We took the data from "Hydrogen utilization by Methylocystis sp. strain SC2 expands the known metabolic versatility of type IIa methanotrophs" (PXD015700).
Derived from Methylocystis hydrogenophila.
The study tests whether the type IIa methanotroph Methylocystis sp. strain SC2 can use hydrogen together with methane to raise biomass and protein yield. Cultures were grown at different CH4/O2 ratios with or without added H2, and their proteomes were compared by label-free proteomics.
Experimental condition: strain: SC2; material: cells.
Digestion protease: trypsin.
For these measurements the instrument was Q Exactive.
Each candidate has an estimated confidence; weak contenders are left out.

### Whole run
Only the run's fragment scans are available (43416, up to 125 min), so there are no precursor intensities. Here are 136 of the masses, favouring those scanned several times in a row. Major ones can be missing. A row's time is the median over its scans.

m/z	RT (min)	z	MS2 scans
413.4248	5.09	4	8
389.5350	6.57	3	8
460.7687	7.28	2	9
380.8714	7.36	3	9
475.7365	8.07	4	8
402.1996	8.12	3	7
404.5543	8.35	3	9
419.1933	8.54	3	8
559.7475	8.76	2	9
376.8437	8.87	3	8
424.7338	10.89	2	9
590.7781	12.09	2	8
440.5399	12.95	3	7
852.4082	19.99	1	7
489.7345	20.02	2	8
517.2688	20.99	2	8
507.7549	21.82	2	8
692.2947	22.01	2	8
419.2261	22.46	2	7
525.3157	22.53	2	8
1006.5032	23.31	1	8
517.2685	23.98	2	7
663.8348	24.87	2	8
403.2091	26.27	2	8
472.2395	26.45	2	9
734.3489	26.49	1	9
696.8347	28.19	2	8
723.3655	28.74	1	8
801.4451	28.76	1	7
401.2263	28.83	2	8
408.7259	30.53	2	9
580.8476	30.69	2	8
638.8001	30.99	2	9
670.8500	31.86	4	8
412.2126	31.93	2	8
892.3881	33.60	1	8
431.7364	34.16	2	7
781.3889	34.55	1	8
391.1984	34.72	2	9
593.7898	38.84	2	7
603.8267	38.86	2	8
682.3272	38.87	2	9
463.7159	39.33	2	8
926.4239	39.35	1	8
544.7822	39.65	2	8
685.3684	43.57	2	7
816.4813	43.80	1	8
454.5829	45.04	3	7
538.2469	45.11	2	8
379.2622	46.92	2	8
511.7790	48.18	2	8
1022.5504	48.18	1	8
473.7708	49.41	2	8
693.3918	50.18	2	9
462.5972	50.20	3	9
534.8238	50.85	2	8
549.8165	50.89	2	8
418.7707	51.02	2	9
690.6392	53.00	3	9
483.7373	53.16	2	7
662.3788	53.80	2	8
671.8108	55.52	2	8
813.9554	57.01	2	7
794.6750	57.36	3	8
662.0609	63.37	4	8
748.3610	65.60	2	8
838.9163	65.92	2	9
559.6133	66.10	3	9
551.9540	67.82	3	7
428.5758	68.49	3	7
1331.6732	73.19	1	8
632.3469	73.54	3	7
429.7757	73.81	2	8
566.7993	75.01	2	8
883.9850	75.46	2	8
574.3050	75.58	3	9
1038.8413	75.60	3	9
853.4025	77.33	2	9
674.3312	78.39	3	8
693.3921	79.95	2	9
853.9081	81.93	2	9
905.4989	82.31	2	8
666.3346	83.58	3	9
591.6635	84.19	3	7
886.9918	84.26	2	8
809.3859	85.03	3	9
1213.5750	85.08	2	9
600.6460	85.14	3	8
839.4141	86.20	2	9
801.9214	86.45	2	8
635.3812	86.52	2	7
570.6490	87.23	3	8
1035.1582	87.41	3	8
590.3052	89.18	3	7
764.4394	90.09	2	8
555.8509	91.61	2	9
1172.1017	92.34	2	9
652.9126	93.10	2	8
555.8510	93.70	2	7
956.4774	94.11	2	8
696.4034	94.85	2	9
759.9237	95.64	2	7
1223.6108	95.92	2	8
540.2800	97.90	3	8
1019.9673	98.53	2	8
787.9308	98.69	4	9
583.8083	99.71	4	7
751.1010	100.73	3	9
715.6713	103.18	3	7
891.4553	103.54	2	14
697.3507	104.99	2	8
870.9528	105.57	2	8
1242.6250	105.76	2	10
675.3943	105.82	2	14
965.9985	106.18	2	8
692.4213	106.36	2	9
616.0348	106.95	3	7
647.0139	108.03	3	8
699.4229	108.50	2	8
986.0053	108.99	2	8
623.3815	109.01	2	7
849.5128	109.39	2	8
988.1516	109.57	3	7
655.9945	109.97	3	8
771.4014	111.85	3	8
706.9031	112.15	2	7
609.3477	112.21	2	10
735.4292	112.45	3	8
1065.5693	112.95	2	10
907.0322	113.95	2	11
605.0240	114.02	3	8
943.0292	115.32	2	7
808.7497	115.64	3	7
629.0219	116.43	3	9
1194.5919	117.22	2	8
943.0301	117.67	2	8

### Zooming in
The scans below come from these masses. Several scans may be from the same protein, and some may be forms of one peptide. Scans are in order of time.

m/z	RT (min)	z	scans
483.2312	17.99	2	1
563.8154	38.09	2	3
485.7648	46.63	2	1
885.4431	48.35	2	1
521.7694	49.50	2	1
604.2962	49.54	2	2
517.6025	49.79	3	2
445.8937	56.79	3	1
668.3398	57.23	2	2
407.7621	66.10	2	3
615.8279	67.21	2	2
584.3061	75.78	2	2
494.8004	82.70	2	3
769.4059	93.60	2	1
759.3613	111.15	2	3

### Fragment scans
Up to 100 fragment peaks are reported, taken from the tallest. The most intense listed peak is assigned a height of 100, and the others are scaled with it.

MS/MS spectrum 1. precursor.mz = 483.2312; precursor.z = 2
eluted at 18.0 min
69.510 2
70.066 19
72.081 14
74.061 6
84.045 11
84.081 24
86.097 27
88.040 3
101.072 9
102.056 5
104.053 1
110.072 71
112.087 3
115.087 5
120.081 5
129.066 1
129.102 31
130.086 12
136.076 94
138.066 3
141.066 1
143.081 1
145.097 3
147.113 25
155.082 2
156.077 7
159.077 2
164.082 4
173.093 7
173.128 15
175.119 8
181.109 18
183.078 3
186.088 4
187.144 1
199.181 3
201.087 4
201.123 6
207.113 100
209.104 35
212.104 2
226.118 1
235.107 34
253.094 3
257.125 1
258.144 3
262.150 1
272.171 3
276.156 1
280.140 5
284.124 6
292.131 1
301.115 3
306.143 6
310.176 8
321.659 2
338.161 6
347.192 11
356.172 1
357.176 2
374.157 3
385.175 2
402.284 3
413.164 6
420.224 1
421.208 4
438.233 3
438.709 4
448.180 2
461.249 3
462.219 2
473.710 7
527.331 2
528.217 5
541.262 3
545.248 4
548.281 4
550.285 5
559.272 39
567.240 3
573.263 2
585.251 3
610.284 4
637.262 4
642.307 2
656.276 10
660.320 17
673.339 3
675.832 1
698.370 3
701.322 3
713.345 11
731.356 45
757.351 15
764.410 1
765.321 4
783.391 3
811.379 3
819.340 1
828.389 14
Matched peaks:
84.045,immonium Q-NH3
84.081,immonium K-NH3
88.040,immonium D
101.072,immonium Q
110.072,immonium H
120.081,immonium F
129.102,y1-H2O
130.086,y1-NH3
136.076,immonium Y
147.113,y1
181.109,a2
209.104,b2
301.115,internal GDQ
310.176,y2
338.161,b3-H2O
356.172,b3
420.224,y3-H2O
421.208,y3-NH3
438.233,y3
448.180,internal FGDQ
528.217,b5
610.284,y5
656.276,b6
757.351,y6
819.340,b7
828.389,y7
Call: HAFGDQYK (90%)
Source protein: Isocitrate dehydrogenase [NADP] (F7D13_02530, A0ABX6EDQ9, Methylocystis rosea)

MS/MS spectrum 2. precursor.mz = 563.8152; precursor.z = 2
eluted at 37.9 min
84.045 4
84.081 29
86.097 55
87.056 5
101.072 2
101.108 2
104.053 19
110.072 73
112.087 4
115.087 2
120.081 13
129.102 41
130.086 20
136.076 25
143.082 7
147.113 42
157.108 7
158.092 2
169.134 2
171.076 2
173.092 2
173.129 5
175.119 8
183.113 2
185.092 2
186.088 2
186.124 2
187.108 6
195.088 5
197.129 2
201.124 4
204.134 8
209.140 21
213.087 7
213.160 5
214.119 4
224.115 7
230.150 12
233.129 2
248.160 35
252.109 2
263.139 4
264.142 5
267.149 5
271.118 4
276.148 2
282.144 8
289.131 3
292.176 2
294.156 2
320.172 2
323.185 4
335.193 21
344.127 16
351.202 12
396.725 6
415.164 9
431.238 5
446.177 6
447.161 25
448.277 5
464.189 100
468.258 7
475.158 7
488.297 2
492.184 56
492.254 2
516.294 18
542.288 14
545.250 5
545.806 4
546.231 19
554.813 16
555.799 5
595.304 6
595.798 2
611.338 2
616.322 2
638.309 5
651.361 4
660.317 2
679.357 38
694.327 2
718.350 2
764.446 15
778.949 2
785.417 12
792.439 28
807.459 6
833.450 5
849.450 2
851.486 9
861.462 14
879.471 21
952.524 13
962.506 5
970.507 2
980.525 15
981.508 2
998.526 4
Matched peaks:
84.081,immonium K-NH3
86.097,immonium L/I
101.108,immonium K
112.087,immonium R-NH3
129.102,y1-H2O
130.086,y1-NH3
136.076,immonium Y
147.113,y1
230.150,y2-H2O
248.160,y2
292.176,a2
320.172,b2
335.193,y3
396.725,b6++
431.238,b7-H2O++
448.277,y4
488.297,a4
516.294,b4
554.813,parent-H2O++
611.338,y5
651.361,a5
679.357,b5
764.446,a6
792.439,b6
807.459,y7
861.462,b7-H2O
879.471,b7
952.524,a8
962.506,b8-H2O
980.525,b8
Call: RYPVYLSTK (99%)
Source protein: Isocitrate dehydrogenase [NADP] (F7D13_02530, A0ABX6EDQ9, Methylocystis rosea)

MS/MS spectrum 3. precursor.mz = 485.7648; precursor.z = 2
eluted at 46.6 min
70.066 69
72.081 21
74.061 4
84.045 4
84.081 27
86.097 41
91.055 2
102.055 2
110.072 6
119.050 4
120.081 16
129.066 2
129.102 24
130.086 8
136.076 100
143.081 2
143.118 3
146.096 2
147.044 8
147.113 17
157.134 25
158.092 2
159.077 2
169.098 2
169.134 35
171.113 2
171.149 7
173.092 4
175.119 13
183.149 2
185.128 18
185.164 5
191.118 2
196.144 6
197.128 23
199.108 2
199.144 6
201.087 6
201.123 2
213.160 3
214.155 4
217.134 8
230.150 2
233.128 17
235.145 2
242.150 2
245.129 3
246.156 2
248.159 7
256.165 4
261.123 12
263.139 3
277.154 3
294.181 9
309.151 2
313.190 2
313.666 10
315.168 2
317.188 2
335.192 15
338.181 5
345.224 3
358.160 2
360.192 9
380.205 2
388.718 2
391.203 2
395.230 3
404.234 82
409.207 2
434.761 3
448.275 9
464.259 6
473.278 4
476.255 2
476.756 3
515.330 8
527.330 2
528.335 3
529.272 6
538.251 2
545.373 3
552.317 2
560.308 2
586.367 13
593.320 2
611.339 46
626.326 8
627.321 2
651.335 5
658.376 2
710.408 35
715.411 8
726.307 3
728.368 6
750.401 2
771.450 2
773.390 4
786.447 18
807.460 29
Relative to scan 2, the neutral mass is about 156.10 Da lighter. The peaks in common include that scan's y1, y2, y3, y4, y5 and y7. Moved by the same mass: scan 2's b4 to 360.192 (b3 here).
Matched peaks:
70.066,immonium P
72.081,immonium V
74.061,immonium T
84.081,immonium K-NH3
86.097,immonium L/I
129.102,y1-H2O
130.086,y1-NH3
136.076,immonium Y
147.113,y1
169.134,internal PV-CO
197.128,internal PV
201.123,internal LS
230.150,y2-H2O
233.128,a2
235.145,internal VY-CO
248.159,y2
261.123,b2
263.139,internal VY
277.154,internal YL
335.192,y3
360.192,b3
395.230,y7-H2O++
404.234,y7++
448.275,y4
473.278,internal PVYL
476.756,parent-H2O++
560.308,internal PVYLS
611.339,y5
710.408,y6
807.460,y7
Call: YPVYLSTK (99%)
Source protein: Isocitrate dehydrogenase [NADP] (F7D13_02530, A0ABX6EDQ9, Methylocystis rosea)
Probably co-isolated: ALAEAGLAVR [z=2] - y1 175.119, b2 185.128, b3 256.165, y3 345.224, y5 515.330, y6 586.367, y7 715.411, y8 786.447

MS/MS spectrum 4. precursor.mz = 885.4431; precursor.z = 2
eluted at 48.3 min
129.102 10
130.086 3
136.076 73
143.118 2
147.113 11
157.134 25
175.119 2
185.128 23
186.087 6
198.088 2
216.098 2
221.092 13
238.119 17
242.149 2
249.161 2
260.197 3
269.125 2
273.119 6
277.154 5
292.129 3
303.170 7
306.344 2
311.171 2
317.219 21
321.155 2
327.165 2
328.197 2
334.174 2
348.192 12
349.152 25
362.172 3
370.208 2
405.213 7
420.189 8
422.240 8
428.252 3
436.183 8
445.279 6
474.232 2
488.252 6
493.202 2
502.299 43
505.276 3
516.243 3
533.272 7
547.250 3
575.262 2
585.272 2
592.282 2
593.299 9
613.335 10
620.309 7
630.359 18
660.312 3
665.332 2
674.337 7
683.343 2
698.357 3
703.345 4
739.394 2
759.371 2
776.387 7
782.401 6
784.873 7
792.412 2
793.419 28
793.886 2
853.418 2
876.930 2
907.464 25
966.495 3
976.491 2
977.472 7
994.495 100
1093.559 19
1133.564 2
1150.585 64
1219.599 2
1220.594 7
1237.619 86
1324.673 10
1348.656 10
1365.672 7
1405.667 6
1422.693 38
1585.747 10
Matched peaks:
129.102,y1-H2O
130.086,y1-NH3
136.076,immonium Y
147.113,y1
157.134,a2
185.128,b2
186.087,internal GQ
198.088,internal QS-H2O
216.098,internal QS
221.092,internal YG
249.161,internal LY-CO
260.197,y2
273.119,internal GQS
277.154,internal LY
292.129,internal YQ
317.219,y3
334.174,internal LYG
348.192,b3
349.152,internal YGQ
405.213,b4
428.252,y4-NH3
436.183,internal YGQS
445.279,y4
493.202,internal SNYQ
502.299,y5
505.276,a5
516.243,b5-NH3
533.272,b5
613.335,y6-NH3
620.309,b6
630.359,y6
674.337,y13-H2O++
683.343,y13++
703.345,y14-NH3++
759.371,b8-NH3
776.387,b8
784.873,y15-NH3++
793.419,y7
876.930,parent-NH3++
907.464,y8
976.491,y9-H2O
977.472,b10
994.495,y9
1093.559,y10
1133.564,y11-NH3
1150.585,y11
1219.599,y12-H2O
1220.594,y12-NH3
1237.619,y12
1348.656,y13-NH3
1365.672,y13
1405.667,y14-NH3
1422.693,y14
1585.747,y15
Call: ALYGQSGVSNYQGQGLK (99%)
Source protein: 2'-deoxycytidine 5'-triphosphate deaminase (F7D13_01490, A0ABX6EDP8, Methylocystis rosea)

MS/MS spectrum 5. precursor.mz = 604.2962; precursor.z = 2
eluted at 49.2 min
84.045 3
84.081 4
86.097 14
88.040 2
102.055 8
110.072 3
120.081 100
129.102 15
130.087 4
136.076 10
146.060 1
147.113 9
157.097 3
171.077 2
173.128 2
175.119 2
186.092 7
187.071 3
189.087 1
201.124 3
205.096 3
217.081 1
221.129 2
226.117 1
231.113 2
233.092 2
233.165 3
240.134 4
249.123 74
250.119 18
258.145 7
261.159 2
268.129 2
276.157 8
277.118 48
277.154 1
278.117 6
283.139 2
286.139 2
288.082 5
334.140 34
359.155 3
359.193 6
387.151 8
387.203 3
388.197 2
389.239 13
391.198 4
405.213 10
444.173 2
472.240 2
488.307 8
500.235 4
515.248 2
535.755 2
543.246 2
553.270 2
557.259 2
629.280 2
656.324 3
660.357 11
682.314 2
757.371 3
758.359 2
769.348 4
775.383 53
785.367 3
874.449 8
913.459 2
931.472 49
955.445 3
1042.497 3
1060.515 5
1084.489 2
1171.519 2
Matched peaks:
84.045,immonium E-H2O
84.081,immonium K-NH3
86.097,immonium L/I
88.040,immonium D
102.055,immonium E
120.081,immonium F
129.102,y1-H2O
130.087,y1-NH3
147.113,y1
157.097,internal GV
187.071,internal EG
249.123,a2
258.145,y2-H2O
268.129,internal EGV-H2O
276.157,y2
277.118,b2
286.139,internal EGV
288.082,internal DGD
334.140,b3
387.151,internal VDGD
388.197,y7++
389.239,y3
488.307,y4
660.357,y6
757.371,y7-H2O
758.359,y7-NH3
775.383,y7
874.449,y8
913.459,y9-H2O
931.472,y9
1042.497,y10-H2O
1060.515,y10
Call: FEGVDGDVIEK (99%)
Source protein: Isocitrate dehydrogenase [NADP] (F7D13_02530, A0ABX6EDQ9, Methylocystis rosea)
Probably co-isolated: NYLFTSESVSEGHPDK [z=3] - y3 359.193, b3 391.198, y5 553.270, y6 682.314, y7 769.348, y9 955.445, y10 1084.489, y11 1171.519

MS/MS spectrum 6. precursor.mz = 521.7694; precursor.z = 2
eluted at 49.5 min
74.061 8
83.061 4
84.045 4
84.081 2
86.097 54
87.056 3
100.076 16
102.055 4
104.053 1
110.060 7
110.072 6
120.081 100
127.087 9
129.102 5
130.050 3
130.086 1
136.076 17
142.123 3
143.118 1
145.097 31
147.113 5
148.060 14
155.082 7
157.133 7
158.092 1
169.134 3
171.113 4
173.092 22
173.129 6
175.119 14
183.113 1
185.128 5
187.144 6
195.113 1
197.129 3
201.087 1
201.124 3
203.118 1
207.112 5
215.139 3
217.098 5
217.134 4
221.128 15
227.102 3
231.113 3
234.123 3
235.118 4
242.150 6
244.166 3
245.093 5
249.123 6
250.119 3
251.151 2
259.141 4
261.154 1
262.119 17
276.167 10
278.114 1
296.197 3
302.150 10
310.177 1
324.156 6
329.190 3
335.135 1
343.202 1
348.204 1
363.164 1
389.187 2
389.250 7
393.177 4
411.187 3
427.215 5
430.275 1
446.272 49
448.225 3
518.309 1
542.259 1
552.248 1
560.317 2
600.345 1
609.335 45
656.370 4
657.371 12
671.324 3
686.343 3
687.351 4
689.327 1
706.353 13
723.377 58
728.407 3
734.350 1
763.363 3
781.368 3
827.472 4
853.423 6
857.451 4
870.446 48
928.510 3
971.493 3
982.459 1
Matched peaks:
74.061,immonium T
86.097,immonium L/I
87.056,immonium N
120.081,immonium F
136.076,immonium Y
143.118,internal GL-CO
145.097,a2
155.082,b2-H2O
158.092,y1-NH3
171.113,internal GL
173.092,b2
175.119,y1
187.144,internal LT-CO
197.129,internal LT-H2O
215.139,internal LT
221.128,internal TF-CO
231.113,internal TF-H2O
234.123,internal FN-CO
249.123,internal TF
250.119,internal NY-CO
259.141,y2-NH3
262.119,internal FN
276.167,y2
278.114,internal NY
302.150,b3-H2O
335.135,internal NYG
363.164,internal TFN
389.250,y3
427.215,y7-NH3++
446.272,y4
609.335,y5
706.353,y6-NH3
723.377,y6
853.423,y7-NH3
870.446,y7
971.493,y8
Call: ATFNYGLTR (99%)
Source protein: Isocitrate dehydrogenase [NADP] (F7D13_02530, A0ABX6EDQ9, Methylocystis rosea)

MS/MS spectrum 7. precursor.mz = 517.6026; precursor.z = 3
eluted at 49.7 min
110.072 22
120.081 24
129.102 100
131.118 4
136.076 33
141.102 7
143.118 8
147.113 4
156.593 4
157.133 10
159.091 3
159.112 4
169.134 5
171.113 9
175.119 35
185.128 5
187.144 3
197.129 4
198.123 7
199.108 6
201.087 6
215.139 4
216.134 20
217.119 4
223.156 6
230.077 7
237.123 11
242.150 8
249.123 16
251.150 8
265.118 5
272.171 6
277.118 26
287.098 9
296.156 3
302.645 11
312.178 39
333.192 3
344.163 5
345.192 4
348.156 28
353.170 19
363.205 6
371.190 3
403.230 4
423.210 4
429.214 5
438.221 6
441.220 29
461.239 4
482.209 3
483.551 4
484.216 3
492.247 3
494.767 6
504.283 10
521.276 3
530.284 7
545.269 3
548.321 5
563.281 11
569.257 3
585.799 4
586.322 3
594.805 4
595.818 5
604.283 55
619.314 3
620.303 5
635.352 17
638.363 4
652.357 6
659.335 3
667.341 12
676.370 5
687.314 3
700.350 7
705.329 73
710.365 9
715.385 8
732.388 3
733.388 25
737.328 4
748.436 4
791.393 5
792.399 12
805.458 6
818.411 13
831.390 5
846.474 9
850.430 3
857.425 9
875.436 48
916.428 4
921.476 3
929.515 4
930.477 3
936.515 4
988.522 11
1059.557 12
Matched peaks:
110.072,immonium H
120.081,immonium F
136.076,immonium Y
143.118,internal LG-CO
156.593,y2++
157.133,internal AL-CO
171.113,internal LG
175.119,y1
185.128,internal AL
187.144,internal LT-CO
197.129,internal LT-H2O
198.123,b2-H2O
199.108,b2-NH3
201.087,internal Q(deam)A
215.139,internal LT
216.134,b2
237.123,internal TY-CO
242.150,internal ALG
249.123,internal FQ(deam)-CO
265.118,internal TY
277.118,internal FQ(deam)
302.645,y4++
312.178,y2
344.163,y5-H2O++
345.192,b3-H2O
348.156,internal FQ(deam)A
353.170,y5++
363.205,b3
371.190,internal Q(deam)ALG
423.210,y3-H2O
429.214,y7-H2O++
438.221,y7++
441.220,y3
461.239,internal FQ(deam)AL
492.247,b4
494.767,y8++
521.276,y9-H2O++
530.284,y9++
545.269,b5-H2O
563.281,b5
585.799,y10-H2O++
594.805,y10++
604.283,y4
659.335,b6-NH3
676.370,b6
687.314,y5-H2O
705.329,y5
715.385,b7-H2O
732.388,y12++
733.388,b7
818.411,y6
846.474,b8
857.425,y7-H2O
875.436,y7
929.515,b9-H2O
988.522,y8
1059.557,y9
Call: SKFQ(deam)ALGLTYEHR (99%)
Source protein: Isocitrate dehydrogenase [NADP] (F7D13_02530, A0ABX6EDQ9, Methylocystis rosea)

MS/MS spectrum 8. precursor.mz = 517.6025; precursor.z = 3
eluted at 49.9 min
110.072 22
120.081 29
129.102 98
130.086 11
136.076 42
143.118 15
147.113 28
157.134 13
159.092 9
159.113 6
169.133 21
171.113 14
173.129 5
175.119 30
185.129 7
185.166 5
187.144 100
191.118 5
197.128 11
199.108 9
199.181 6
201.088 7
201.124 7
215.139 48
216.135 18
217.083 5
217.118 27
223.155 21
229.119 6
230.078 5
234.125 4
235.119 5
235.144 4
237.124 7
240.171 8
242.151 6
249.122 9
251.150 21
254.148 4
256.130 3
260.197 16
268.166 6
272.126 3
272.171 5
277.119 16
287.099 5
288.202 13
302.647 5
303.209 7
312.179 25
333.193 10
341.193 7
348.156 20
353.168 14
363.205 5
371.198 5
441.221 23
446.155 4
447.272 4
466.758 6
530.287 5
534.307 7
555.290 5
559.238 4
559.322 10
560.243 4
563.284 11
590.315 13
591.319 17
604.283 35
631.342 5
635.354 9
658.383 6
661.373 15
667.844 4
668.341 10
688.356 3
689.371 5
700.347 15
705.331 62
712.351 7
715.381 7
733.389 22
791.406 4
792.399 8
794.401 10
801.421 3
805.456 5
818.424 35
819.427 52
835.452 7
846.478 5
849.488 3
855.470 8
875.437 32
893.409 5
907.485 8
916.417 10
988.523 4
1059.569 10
Same precursor as scan 7 and at about the same time. The peaks in common include scan 7's y4++, y5, y5++, y6, y7, y8, y9 and y9++.
Matched peaks:
110.072,immonium H
120.081,immonium F
136.076,immonium Y
175.119,y1
199.108,b2-NH3
216.135,b2
242.151,internal ALG
302.647,y4++
312.179,y2
348.156,internal FQ(deam)A
353.168,y5++
363.205,b3
441.221,y3
530.287,y9++
563.284,b5
604.283,y4
668.341,y11++
705.331,y5
715.381,b7-H2O
733.389,b7
818.424,y6
846.478,b8
875.437,y7
988.523,y8
1059.569,y9
Call: SKFQ(deam)ALGLTYEHR (98%)
Source protein: Isocitrate dehydrogenase [NADP] (F7D13_02530, A0ABX6EDQ9, Methylocystis rosea)

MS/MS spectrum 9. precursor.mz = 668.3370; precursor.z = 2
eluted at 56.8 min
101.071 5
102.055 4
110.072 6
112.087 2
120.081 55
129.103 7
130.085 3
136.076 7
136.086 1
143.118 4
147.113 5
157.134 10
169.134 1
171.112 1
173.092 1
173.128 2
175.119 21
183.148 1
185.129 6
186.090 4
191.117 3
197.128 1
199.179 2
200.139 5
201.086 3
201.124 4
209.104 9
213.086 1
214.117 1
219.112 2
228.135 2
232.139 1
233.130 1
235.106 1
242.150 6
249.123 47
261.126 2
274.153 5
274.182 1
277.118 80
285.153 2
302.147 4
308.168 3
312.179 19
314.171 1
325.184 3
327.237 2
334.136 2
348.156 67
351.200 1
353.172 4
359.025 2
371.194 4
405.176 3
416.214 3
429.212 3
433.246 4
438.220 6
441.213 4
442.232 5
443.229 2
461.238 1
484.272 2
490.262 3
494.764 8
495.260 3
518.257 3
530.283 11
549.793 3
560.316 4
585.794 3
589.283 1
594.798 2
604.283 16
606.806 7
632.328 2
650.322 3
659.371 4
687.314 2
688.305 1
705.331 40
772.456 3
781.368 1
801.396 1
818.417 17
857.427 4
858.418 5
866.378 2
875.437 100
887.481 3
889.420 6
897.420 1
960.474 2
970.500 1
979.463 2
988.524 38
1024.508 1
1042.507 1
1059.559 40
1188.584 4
Relative to scan 8, the neutral mass is about 215.13 Da lighter. Recurring here: scan 8's y4, y5, y5++, y6, y7, y8, y9 and y9++. Moved by the same mass: scan 8's b5 to 348.156 (b3 here), b7 to 518.257 (b5 here).
Matched peaks:
102.055,immonium E
110.072,immonium H
112.087,immonium R-NH3
120.081,immonium F
136.076,immonium Y
143.118,internal LG-CO
157.134,internal AL-CO
171.112,internal LG
173.092,internal Q(deam)A-CO
175.119,y1
185.129,internal AL
201.086,internal Q(deam)A
242.150,internal ALG
249.123,a2
277.118,b2
312.179,y2
314.171,internal Q(deam)AL
348.156,b3
353.172,y5++
371.194,internal Q(deam)ALG
429.212,y7-H2O++
433.246,a4
438.220,y7++
443.229,b4-H2O
461.238,b4
490.262,a5
494.764,y8++
518.257,b5
530.283,y9++
585.794,y10-H2O++
594.798,y10++
604.283,y4
687.314,y5-H2O
688.305,y5-NH3
705.331,y5
801.396,y6-NH3
818.417,y6
857.427,y7-H2O
858.418,y7-NH3
875.437,y7
970.500,y8-H2O
988.524,y8
1024.508,b9
1059.559,y9
Call: FQ(deam)ALGLTYEHR (99%)
Source protein: Isocitrate dehydrogenase [NADP] (F7D13_02530, A0ABX6EDQ9, Methylocystis rosea)

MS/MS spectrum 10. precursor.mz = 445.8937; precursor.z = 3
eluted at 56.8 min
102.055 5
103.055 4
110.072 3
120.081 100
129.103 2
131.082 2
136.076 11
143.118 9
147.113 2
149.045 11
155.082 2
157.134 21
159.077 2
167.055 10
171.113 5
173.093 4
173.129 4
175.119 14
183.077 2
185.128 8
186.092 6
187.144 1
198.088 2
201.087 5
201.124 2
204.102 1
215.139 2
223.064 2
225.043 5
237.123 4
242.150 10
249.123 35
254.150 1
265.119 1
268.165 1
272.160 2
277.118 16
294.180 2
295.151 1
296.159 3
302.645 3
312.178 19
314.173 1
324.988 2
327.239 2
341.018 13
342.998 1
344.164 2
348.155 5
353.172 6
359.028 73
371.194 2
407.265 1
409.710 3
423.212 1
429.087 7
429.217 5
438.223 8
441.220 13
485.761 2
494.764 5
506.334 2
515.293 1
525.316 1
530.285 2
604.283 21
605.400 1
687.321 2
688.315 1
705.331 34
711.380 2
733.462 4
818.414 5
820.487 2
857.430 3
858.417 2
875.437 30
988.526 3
Same neutral mass as scan 9, in a different charge state and at about the same time. Recurring here: that scan's y5, y5++, y6, y7, y7++, y8, y8++ and y9++.
Matched peaks:
102.055,immonium E
110.072,immonium H
120.081,immonium F
136.076,immonium Y
143.118,internal LG-CO
157.134,internal AL-CO
171.113,internal LG
173.093,internal Q(deam)A-CO
175.119,y1
185.128,internal AL
187.144,internal LT-CO
201.087,internal Q(deam)A
215.139,internal LT
237.123,internal TY-CO
242.150,internal ALG
249.123,a2
254.150,internal GLT-H2O
265.119,internal TY
272.160,internal GLT
277.118,b2
295.151,y2-NH3
302.645,y4++
312.178,y2
314.173,internal Q(deam)AL
344.164,y5-H2O++
348.155,b3
353.172,y5++
371.194,internal Q(deam)ALG
409.710,y6++
423.212,y3-H2O
429.217,y7-H2O++
438.223,y7++
441.220,y3
485.761,y8-H2O++
494.764,y8++
530.285,y9++
604.283,y4
687.321,y5-H2O
705.331,y5
818.414,y6
857.430,y7-H2O
858.417,y7-NH3
875.437,y7
988.526,y8
Call: FQ(deam)ALGLTYEHR (98%)
Source protein: Isocitrate dehydrogenase [NADP] (F7D13_02530, A0ABX6EDQ9, Methylocystis rosea)

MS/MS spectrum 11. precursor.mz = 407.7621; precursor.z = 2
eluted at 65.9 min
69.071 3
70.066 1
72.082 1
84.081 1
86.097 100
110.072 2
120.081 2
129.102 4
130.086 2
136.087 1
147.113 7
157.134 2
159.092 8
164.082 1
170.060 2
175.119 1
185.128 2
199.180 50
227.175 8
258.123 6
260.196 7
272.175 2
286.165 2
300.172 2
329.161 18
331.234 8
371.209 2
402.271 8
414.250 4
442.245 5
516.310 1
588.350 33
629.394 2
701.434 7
Matched peaks:
84.081,immonium K-NH3
86.097,immonium L/I
129.102,y1-H2O
130.086,y1-NH3
147.113,y1
157.134,internal AI-CO
159.092,immonium W
185.128,internal AI
199.180,a2
227.175,b2
258.123,internal WA
260.196,y2
272.175,internal IW-CO
286.165,y5-NH3++
300.172,internal IW
329.161,internal WAA
331.234,y3
371.209,internal IWA
402.271,y4
442.245,internal IWAA
588.350,y5
701.434,y6
Call: IIWAAIK (99%)
Source protein: Isocitrate dehydrogenase [NADP] (F7D13_02530, A0ABX6EDQ9, Methylocystis rosea)

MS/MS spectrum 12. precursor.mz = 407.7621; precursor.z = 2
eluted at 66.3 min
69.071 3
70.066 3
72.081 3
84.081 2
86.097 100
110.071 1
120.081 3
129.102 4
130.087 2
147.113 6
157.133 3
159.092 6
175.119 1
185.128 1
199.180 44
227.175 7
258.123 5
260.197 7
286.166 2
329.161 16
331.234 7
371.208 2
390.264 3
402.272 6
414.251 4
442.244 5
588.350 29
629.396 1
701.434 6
The same precursor as scan 11 and at about the same time. Shared peaks include that scan's b2, y1, y2, y3, y4, y5 and y6.
Matched peaks:
84.081,immonium K-NH3
86.097,immonium L/I
129.102,y1-H2O
130.087,y1-NH3
147.113,y1
157.133,internal AI-CO
159.092,immonium W
185.128,internal AI
199.180,a2
227.175,b2
258.123,internal WA
260.197,y2
286.166,y5-NH3++
329.161,internal WAA
331.234,y3
371.208,internal IWA
402.272,y4
442.244,internal IWAA
588.350,y5
701.434,y6
Call: IIWAAIK (99%)
Source protein: Isocitrate dehydrogenase [NADP] (F7D13_02530, A0ABX6EDQ9, Methylocystis rosea)

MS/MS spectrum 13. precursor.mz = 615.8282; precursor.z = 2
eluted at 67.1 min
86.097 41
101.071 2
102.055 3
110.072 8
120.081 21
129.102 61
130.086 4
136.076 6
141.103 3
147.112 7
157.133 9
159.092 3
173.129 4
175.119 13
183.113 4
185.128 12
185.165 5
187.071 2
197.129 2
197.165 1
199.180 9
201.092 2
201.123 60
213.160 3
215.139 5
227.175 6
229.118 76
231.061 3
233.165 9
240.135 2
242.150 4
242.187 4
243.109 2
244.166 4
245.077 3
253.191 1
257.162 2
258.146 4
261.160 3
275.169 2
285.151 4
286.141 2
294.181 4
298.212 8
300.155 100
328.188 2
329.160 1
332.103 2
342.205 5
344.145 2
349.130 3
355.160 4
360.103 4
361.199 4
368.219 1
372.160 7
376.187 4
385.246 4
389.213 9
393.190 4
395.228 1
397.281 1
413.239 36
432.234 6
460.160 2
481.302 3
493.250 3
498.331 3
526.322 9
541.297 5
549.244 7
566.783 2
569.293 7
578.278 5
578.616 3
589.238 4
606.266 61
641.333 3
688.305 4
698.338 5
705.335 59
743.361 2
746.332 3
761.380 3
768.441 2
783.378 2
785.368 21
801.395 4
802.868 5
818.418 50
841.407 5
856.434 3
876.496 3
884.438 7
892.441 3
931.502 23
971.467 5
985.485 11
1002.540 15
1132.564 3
Matched peaks:
86.097,immonium L/I
101.071,immonium Q
129.102,y1-H2O
130.086,y1-NH3
147.112,y1
157.133,internal LA-CO
185.128,internal LA
185.165,internal LV-CO
199.180,internal LL-CO
201.123,a2
213.160,internal LV
227.175,internal LL
229.118,b2
243.109,internal NQ
257.162,y2-H2O
258.146,y2-NH3
275.169,y2
298.212,internal LAL
300.155,b3
332.103,internal GC(cam)N
385.246,a4
389.213,y3
395.228,b4-H2O
397.281,internal ALLV
413.239,b4
460.160,internal GC(cam)NQ
498.331,a5
526.322,b5
549.244,y4
589.238,y5-NH3
606.266,y5
688.305,y6-NH3
705.335,y6
801.395,y7-NH3
818.418,y7
931.502,y8
1002.540,y9
Call: DLALLVGC(cam)NQK (99%)
Source protein: Isocitrate dehydrogenase [NADP] (F7D13_02530, A0ABX6EDQ9, Methylocystis rosea)

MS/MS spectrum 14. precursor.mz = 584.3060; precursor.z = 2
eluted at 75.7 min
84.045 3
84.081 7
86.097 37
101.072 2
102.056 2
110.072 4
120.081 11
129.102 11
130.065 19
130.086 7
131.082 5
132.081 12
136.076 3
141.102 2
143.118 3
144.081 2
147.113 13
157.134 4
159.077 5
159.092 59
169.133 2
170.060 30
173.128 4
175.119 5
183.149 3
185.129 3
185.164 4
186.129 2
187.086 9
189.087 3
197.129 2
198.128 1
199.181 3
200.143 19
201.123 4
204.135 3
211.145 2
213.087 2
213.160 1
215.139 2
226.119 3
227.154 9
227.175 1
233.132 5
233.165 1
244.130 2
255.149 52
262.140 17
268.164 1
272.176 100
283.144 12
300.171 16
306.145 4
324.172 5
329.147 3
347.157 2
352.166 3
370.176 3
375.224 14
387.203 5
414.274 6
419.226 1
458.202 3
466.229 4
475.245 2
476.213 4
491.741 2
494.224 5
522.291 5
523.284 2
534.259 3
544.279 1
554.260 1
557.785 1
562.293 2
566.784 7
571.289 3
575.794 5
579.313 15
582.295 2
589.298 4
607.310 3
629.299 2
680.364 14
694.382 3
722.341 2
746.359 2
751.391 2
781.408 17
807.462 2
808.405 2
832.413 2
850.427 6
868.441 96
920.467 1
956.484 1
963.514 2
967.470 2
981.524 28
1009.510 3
Matched peaks:
84.081,immonium K-NH3
86.097,immonium L/I
120.081,immonium F
129.102,y1-H2O
130.086,y1-NH3
131.082,internal TG-CO
147.113,y1
159.077,internal TG
159.092,immonium W
173.128,internal LS-CO
189.087,internal ST
201.123,internal LS
244.130,y2-H2O
262.140,y2
272.176,a2
300.171,b2
306.145,internal TGF
347.157,internal STTG
375.224,y3
387.203,b3
419.226,internal TGFL
522.291,y4
571.289,b5-H2O
575.794,parent-NH3++
579.313,y5
589.298,b5
680.364,y6
781.408,y7
850.427,y8-H2O
868.441,y8
963.514,y9-H2O
981.524,y9
Call: WLSTTGFLDK (99%)
Source protein: Isocitrate dehydrogenase [NADP] (F7D13_02530, A0ABX6EDQ9, Methylocystis rosea)

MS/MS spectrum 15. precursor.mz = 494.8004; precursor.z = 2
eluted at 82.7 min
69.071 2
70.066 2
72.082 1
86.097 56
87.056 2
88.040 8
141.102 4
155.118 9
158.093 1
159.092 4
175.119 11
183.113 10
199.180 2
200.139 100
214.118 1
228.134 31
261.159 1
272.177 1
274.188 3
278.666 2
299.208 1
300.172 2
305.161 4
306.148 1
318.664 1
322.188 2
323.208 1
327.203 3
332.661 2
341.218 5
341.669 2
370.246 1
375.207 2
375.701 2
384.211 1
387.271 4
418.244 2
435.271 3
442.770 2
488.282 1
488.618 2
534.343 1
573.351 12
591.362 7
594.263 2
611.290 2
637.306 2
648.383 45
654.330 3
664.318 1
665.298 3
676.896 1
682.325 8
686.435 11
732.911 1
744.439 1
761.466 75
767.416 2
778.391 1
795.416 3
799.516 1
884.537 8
Matched peaks:
72.082,immonium V
86.097,immonium L/I
87.056,a1
158.093,y1-NH3
175.119,y1
200.139,a2
214.118,internal GGV
228.134,b2
261.159,internal IF
305.161,y2-NH3
322.188,y2
323.208,b3-H2O
327.203,internal LGGV
341.218,b3
418.244,y3-NH3
435.271,y3
534.343,y4
591.362,y5
648.383,y6
744.439,y7-NH3
761.466,y7
Call: NILGGVIFR (99%)
Source protein: Isocitrate dehydrogenase [NADP] (F7D13_02530, A0ABX6EDQ9, Methylocystis rosea)

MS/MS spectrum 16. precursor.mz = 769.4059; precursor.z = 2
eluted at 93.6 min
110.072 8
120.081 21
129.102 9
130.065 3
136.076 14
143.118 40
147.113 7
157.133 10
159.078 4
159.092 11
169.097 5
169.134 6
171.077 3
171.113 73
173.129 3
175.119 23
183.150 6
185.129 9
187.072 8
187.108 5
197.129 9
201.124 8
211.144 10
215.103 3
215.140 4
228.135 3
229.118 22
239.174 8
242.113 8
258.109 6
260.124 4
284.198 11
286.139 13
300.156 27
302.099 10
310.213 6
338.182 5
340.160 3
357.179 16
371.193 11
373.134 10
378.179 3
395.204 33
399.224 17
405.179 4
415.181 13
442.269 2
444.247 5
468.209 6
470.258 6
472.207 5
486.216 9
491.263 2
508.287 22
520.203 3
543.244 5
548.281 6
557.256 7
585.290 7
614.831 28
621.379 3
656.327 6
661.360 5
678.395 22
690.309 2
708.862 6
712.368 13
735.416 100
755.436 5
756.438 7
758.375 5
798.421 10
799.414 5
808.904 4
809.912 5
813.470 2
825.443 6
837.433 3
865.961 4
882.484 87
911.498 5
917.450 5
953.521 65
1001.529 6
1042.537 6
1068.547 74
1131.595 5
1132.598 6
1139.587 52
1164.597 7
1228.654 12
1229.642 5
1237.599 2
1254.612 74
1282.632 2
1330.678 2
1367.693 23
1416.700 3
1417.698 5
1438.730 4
Matched peaks:
120.081,immonium F
136.076,immonium Y
143.118,a2
157.133,internal AL-CO
159.078,internal DA-CO
171.113,b2
175.119,y1
185.129,internal AL
187.072,internal DA
201.124,internal LD-CO
228.135,internal GGI
229.118,internal LD
258.109,internal ADA
284.198,b3
300.156,internal ALD
302.099,internal DAD
338.182,y2
371.193,internal ALDA
373.134,internal DADA
378.179,y3-NH3
395.204,y3
399.224,b4
405.179,internal ADAF
415.181,internal LDAD
442.269,a5
470.258,b5
491.263,y4-NH3
508.287,y4
585.290,b6
656.327,b7
678.395,y6
735.416,y7
882.484,y8
953.521,y9
1068.547,y10
1139.587,y11
1254.612,y12
1367.693,y13
1438.730,y14
Call: VALDADAFGGIIGYR (99%)
Source protein: 2'-deoxycytidine 5'-triphosphate deaminase (F7D13_01490, A0ABX6EDP8, Methylocystis rosea)

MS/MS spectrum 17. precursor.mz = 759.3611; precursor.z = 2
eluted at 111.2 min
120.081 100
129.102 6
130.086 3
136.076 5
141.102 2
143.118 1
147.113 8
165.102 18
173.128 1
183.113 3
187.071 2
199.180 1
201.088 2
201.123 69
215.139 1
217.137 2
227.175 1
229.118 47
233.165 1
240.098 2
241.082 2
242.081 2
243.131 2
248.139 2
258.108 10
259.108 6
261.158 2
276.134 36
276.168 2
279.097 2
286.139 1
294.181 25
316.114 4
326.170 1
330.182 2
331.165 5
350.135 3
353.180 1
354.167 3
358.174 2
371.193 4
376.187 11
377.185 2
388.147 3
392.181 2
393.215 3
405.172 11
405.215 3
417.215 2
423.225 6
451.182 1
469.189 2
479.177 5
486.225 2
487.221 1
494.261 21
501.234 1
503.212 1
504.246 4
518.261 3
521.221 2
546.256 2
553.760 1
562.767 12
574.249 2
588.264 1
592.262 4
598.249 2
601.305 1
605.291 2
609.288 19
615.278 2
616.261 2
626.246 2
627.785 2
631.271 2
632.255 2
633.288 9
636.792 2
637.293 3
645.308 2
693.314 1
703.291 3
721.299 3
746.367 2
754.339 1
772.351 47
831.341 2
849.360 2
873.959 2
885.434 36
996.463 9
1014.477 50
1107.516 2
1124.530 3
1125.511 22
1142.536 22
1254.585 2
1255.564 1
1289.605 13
Matched peaks:
120.081,immonium F
129.102,y1-H2O
130.086,y1-NH3
136.076,immonium Y
147.113,y1
187.071,internal DA
201.088,internal AE
201.123,a2
229.118,b2
233.165,internal LF-CO
240.098,internal QE-H2O
248.139,internal FQ-CO
258.108,internal QE
261.158,internal LF
276.134,internal FQ
279.097,internal YD
294.181,y2
316.114,internal DAE
350.135,internal YDA
353.180,internal QEI-H2O
358.174,b3-H2O
371.193,internal QEI
376.187,b3
392.181,internal IYD
405.215,y3-H2O
423.225,y3
479.177,internal YDAE
487.221,b4-NH3
494.261,y4
504.246,b4
518.261,internal LFQE
521.221,internal EIYD
562.767,y9-H2O++
592.262,y5-NH3
605.291,a5
609.288,y5
615.278,b5-H2O
616.261,b5-NH3
633.288,b5
636.792,y10-NH3++
637.293,y10-NH3++ M+1
645.308,y10++
746.367,b6
754.339,y6-H2O
772.351,y6
885.434,y7
996.463,y8-H2O
1014.477,y8
1124.530,y9-H2O
1125.511,y9-NH3
1142.536,y9
1289.605,y10
Call: DLFQEIYDAEFK (99%)
Source protein: Isocitrate dehydrogenase [NADP] (F7D13_02530, A0ABX6EDQ9, Methylocystis rosea)

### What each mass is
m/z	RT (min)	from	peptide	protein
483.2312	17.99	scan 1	HAFGDQYK	Isocitrate dehydrogenase [NADP] (A0ABX6EDQ9)
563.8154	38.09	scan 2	RYPVYLSTK	Isocitrate dehydrogenase [NADP] (A0ABX6EDQ9)
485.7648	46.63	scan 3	YPVYLSTK	Isocitrate dehydrogenase [NADP] (A0ABX6EDQ9)
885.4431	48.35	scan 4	ALYGQSGVSNYQGQGLK	2'-deoxycytidine 5'-triphosphate deaminase (A0ABX6EDP8)
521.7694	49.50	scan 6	ATFNYGLTR	Isocitrate dehydrogenase [NADP] (A0ABX6EDQ9)
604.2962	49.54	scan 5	FEGVDGDVIEK	Isocitrate dehydrogenase [NADP] (A0ABX6EDQ9)
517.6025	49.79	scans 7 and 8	SKFQ(deam)ALGLTYEHR	Isocitrate dehydrogenase [NADP] (A0ABX6EDQ9)
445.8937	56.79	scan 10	FQ(deam)ALGLTYEHR	Isocitrate dehydrogenase [NADP] (A0ABX6EDQ9)
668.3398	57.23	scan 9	FQ(deam)ALGLTYEHR	Isocitrate dehydrogenase [NADP] (A0ABX6EDQ9)
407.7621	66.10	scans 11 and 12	IIWAAIK	Isocitrate dehydrogenase [NADP] (A0ABX6EDQ9)
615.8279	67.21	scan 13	DLALLVGC(cam)NQK	Isocitrate dehydrogenase [NADP] (A0ABX6EDQ9)
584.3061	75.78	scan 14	WLSTTGFLDK	Isocitrate dehydrogenase [NADP] (A0ABX6EDQ9)
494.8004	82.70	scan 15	NILGGVIFR	Isocitrate dehydrogenase [NADP] (A0ABX6EDQ9)
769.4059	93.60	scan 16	VALDADAFGGIIGYR	2'-deoxycytidine 5'-triphosphate deaminase (A0ABX6EDP8)
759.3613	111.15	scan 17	DLFQEIYDAEFK	Isocitrate dehydrogenase [NADP] (A0ABX6EDQ9)

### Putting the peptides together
- Scans 1, 2, 3, 5, 6, 7, 8, 9, 10, 11, 12, 13, 14, 15 and 17: 12 peptides of Isocitrate dehydrogenase [NADP] (F7D13_02530, A0ABX6EDQ9, Methylocystis rosea). These scans cover residues 21-27, 101-109, 133-140, 156-166, 193-210, 223-247 and 373-393 of its 403 residues.
- Scans 4 and 16: 2 peptides of 2'-deoxycytidine 5'-triphosphate deaminase (F7D13_01490, A0ABX6EDP8, Methylocystis rosea). These scans cover residues 218-232 and 357-373 of its 381 residues.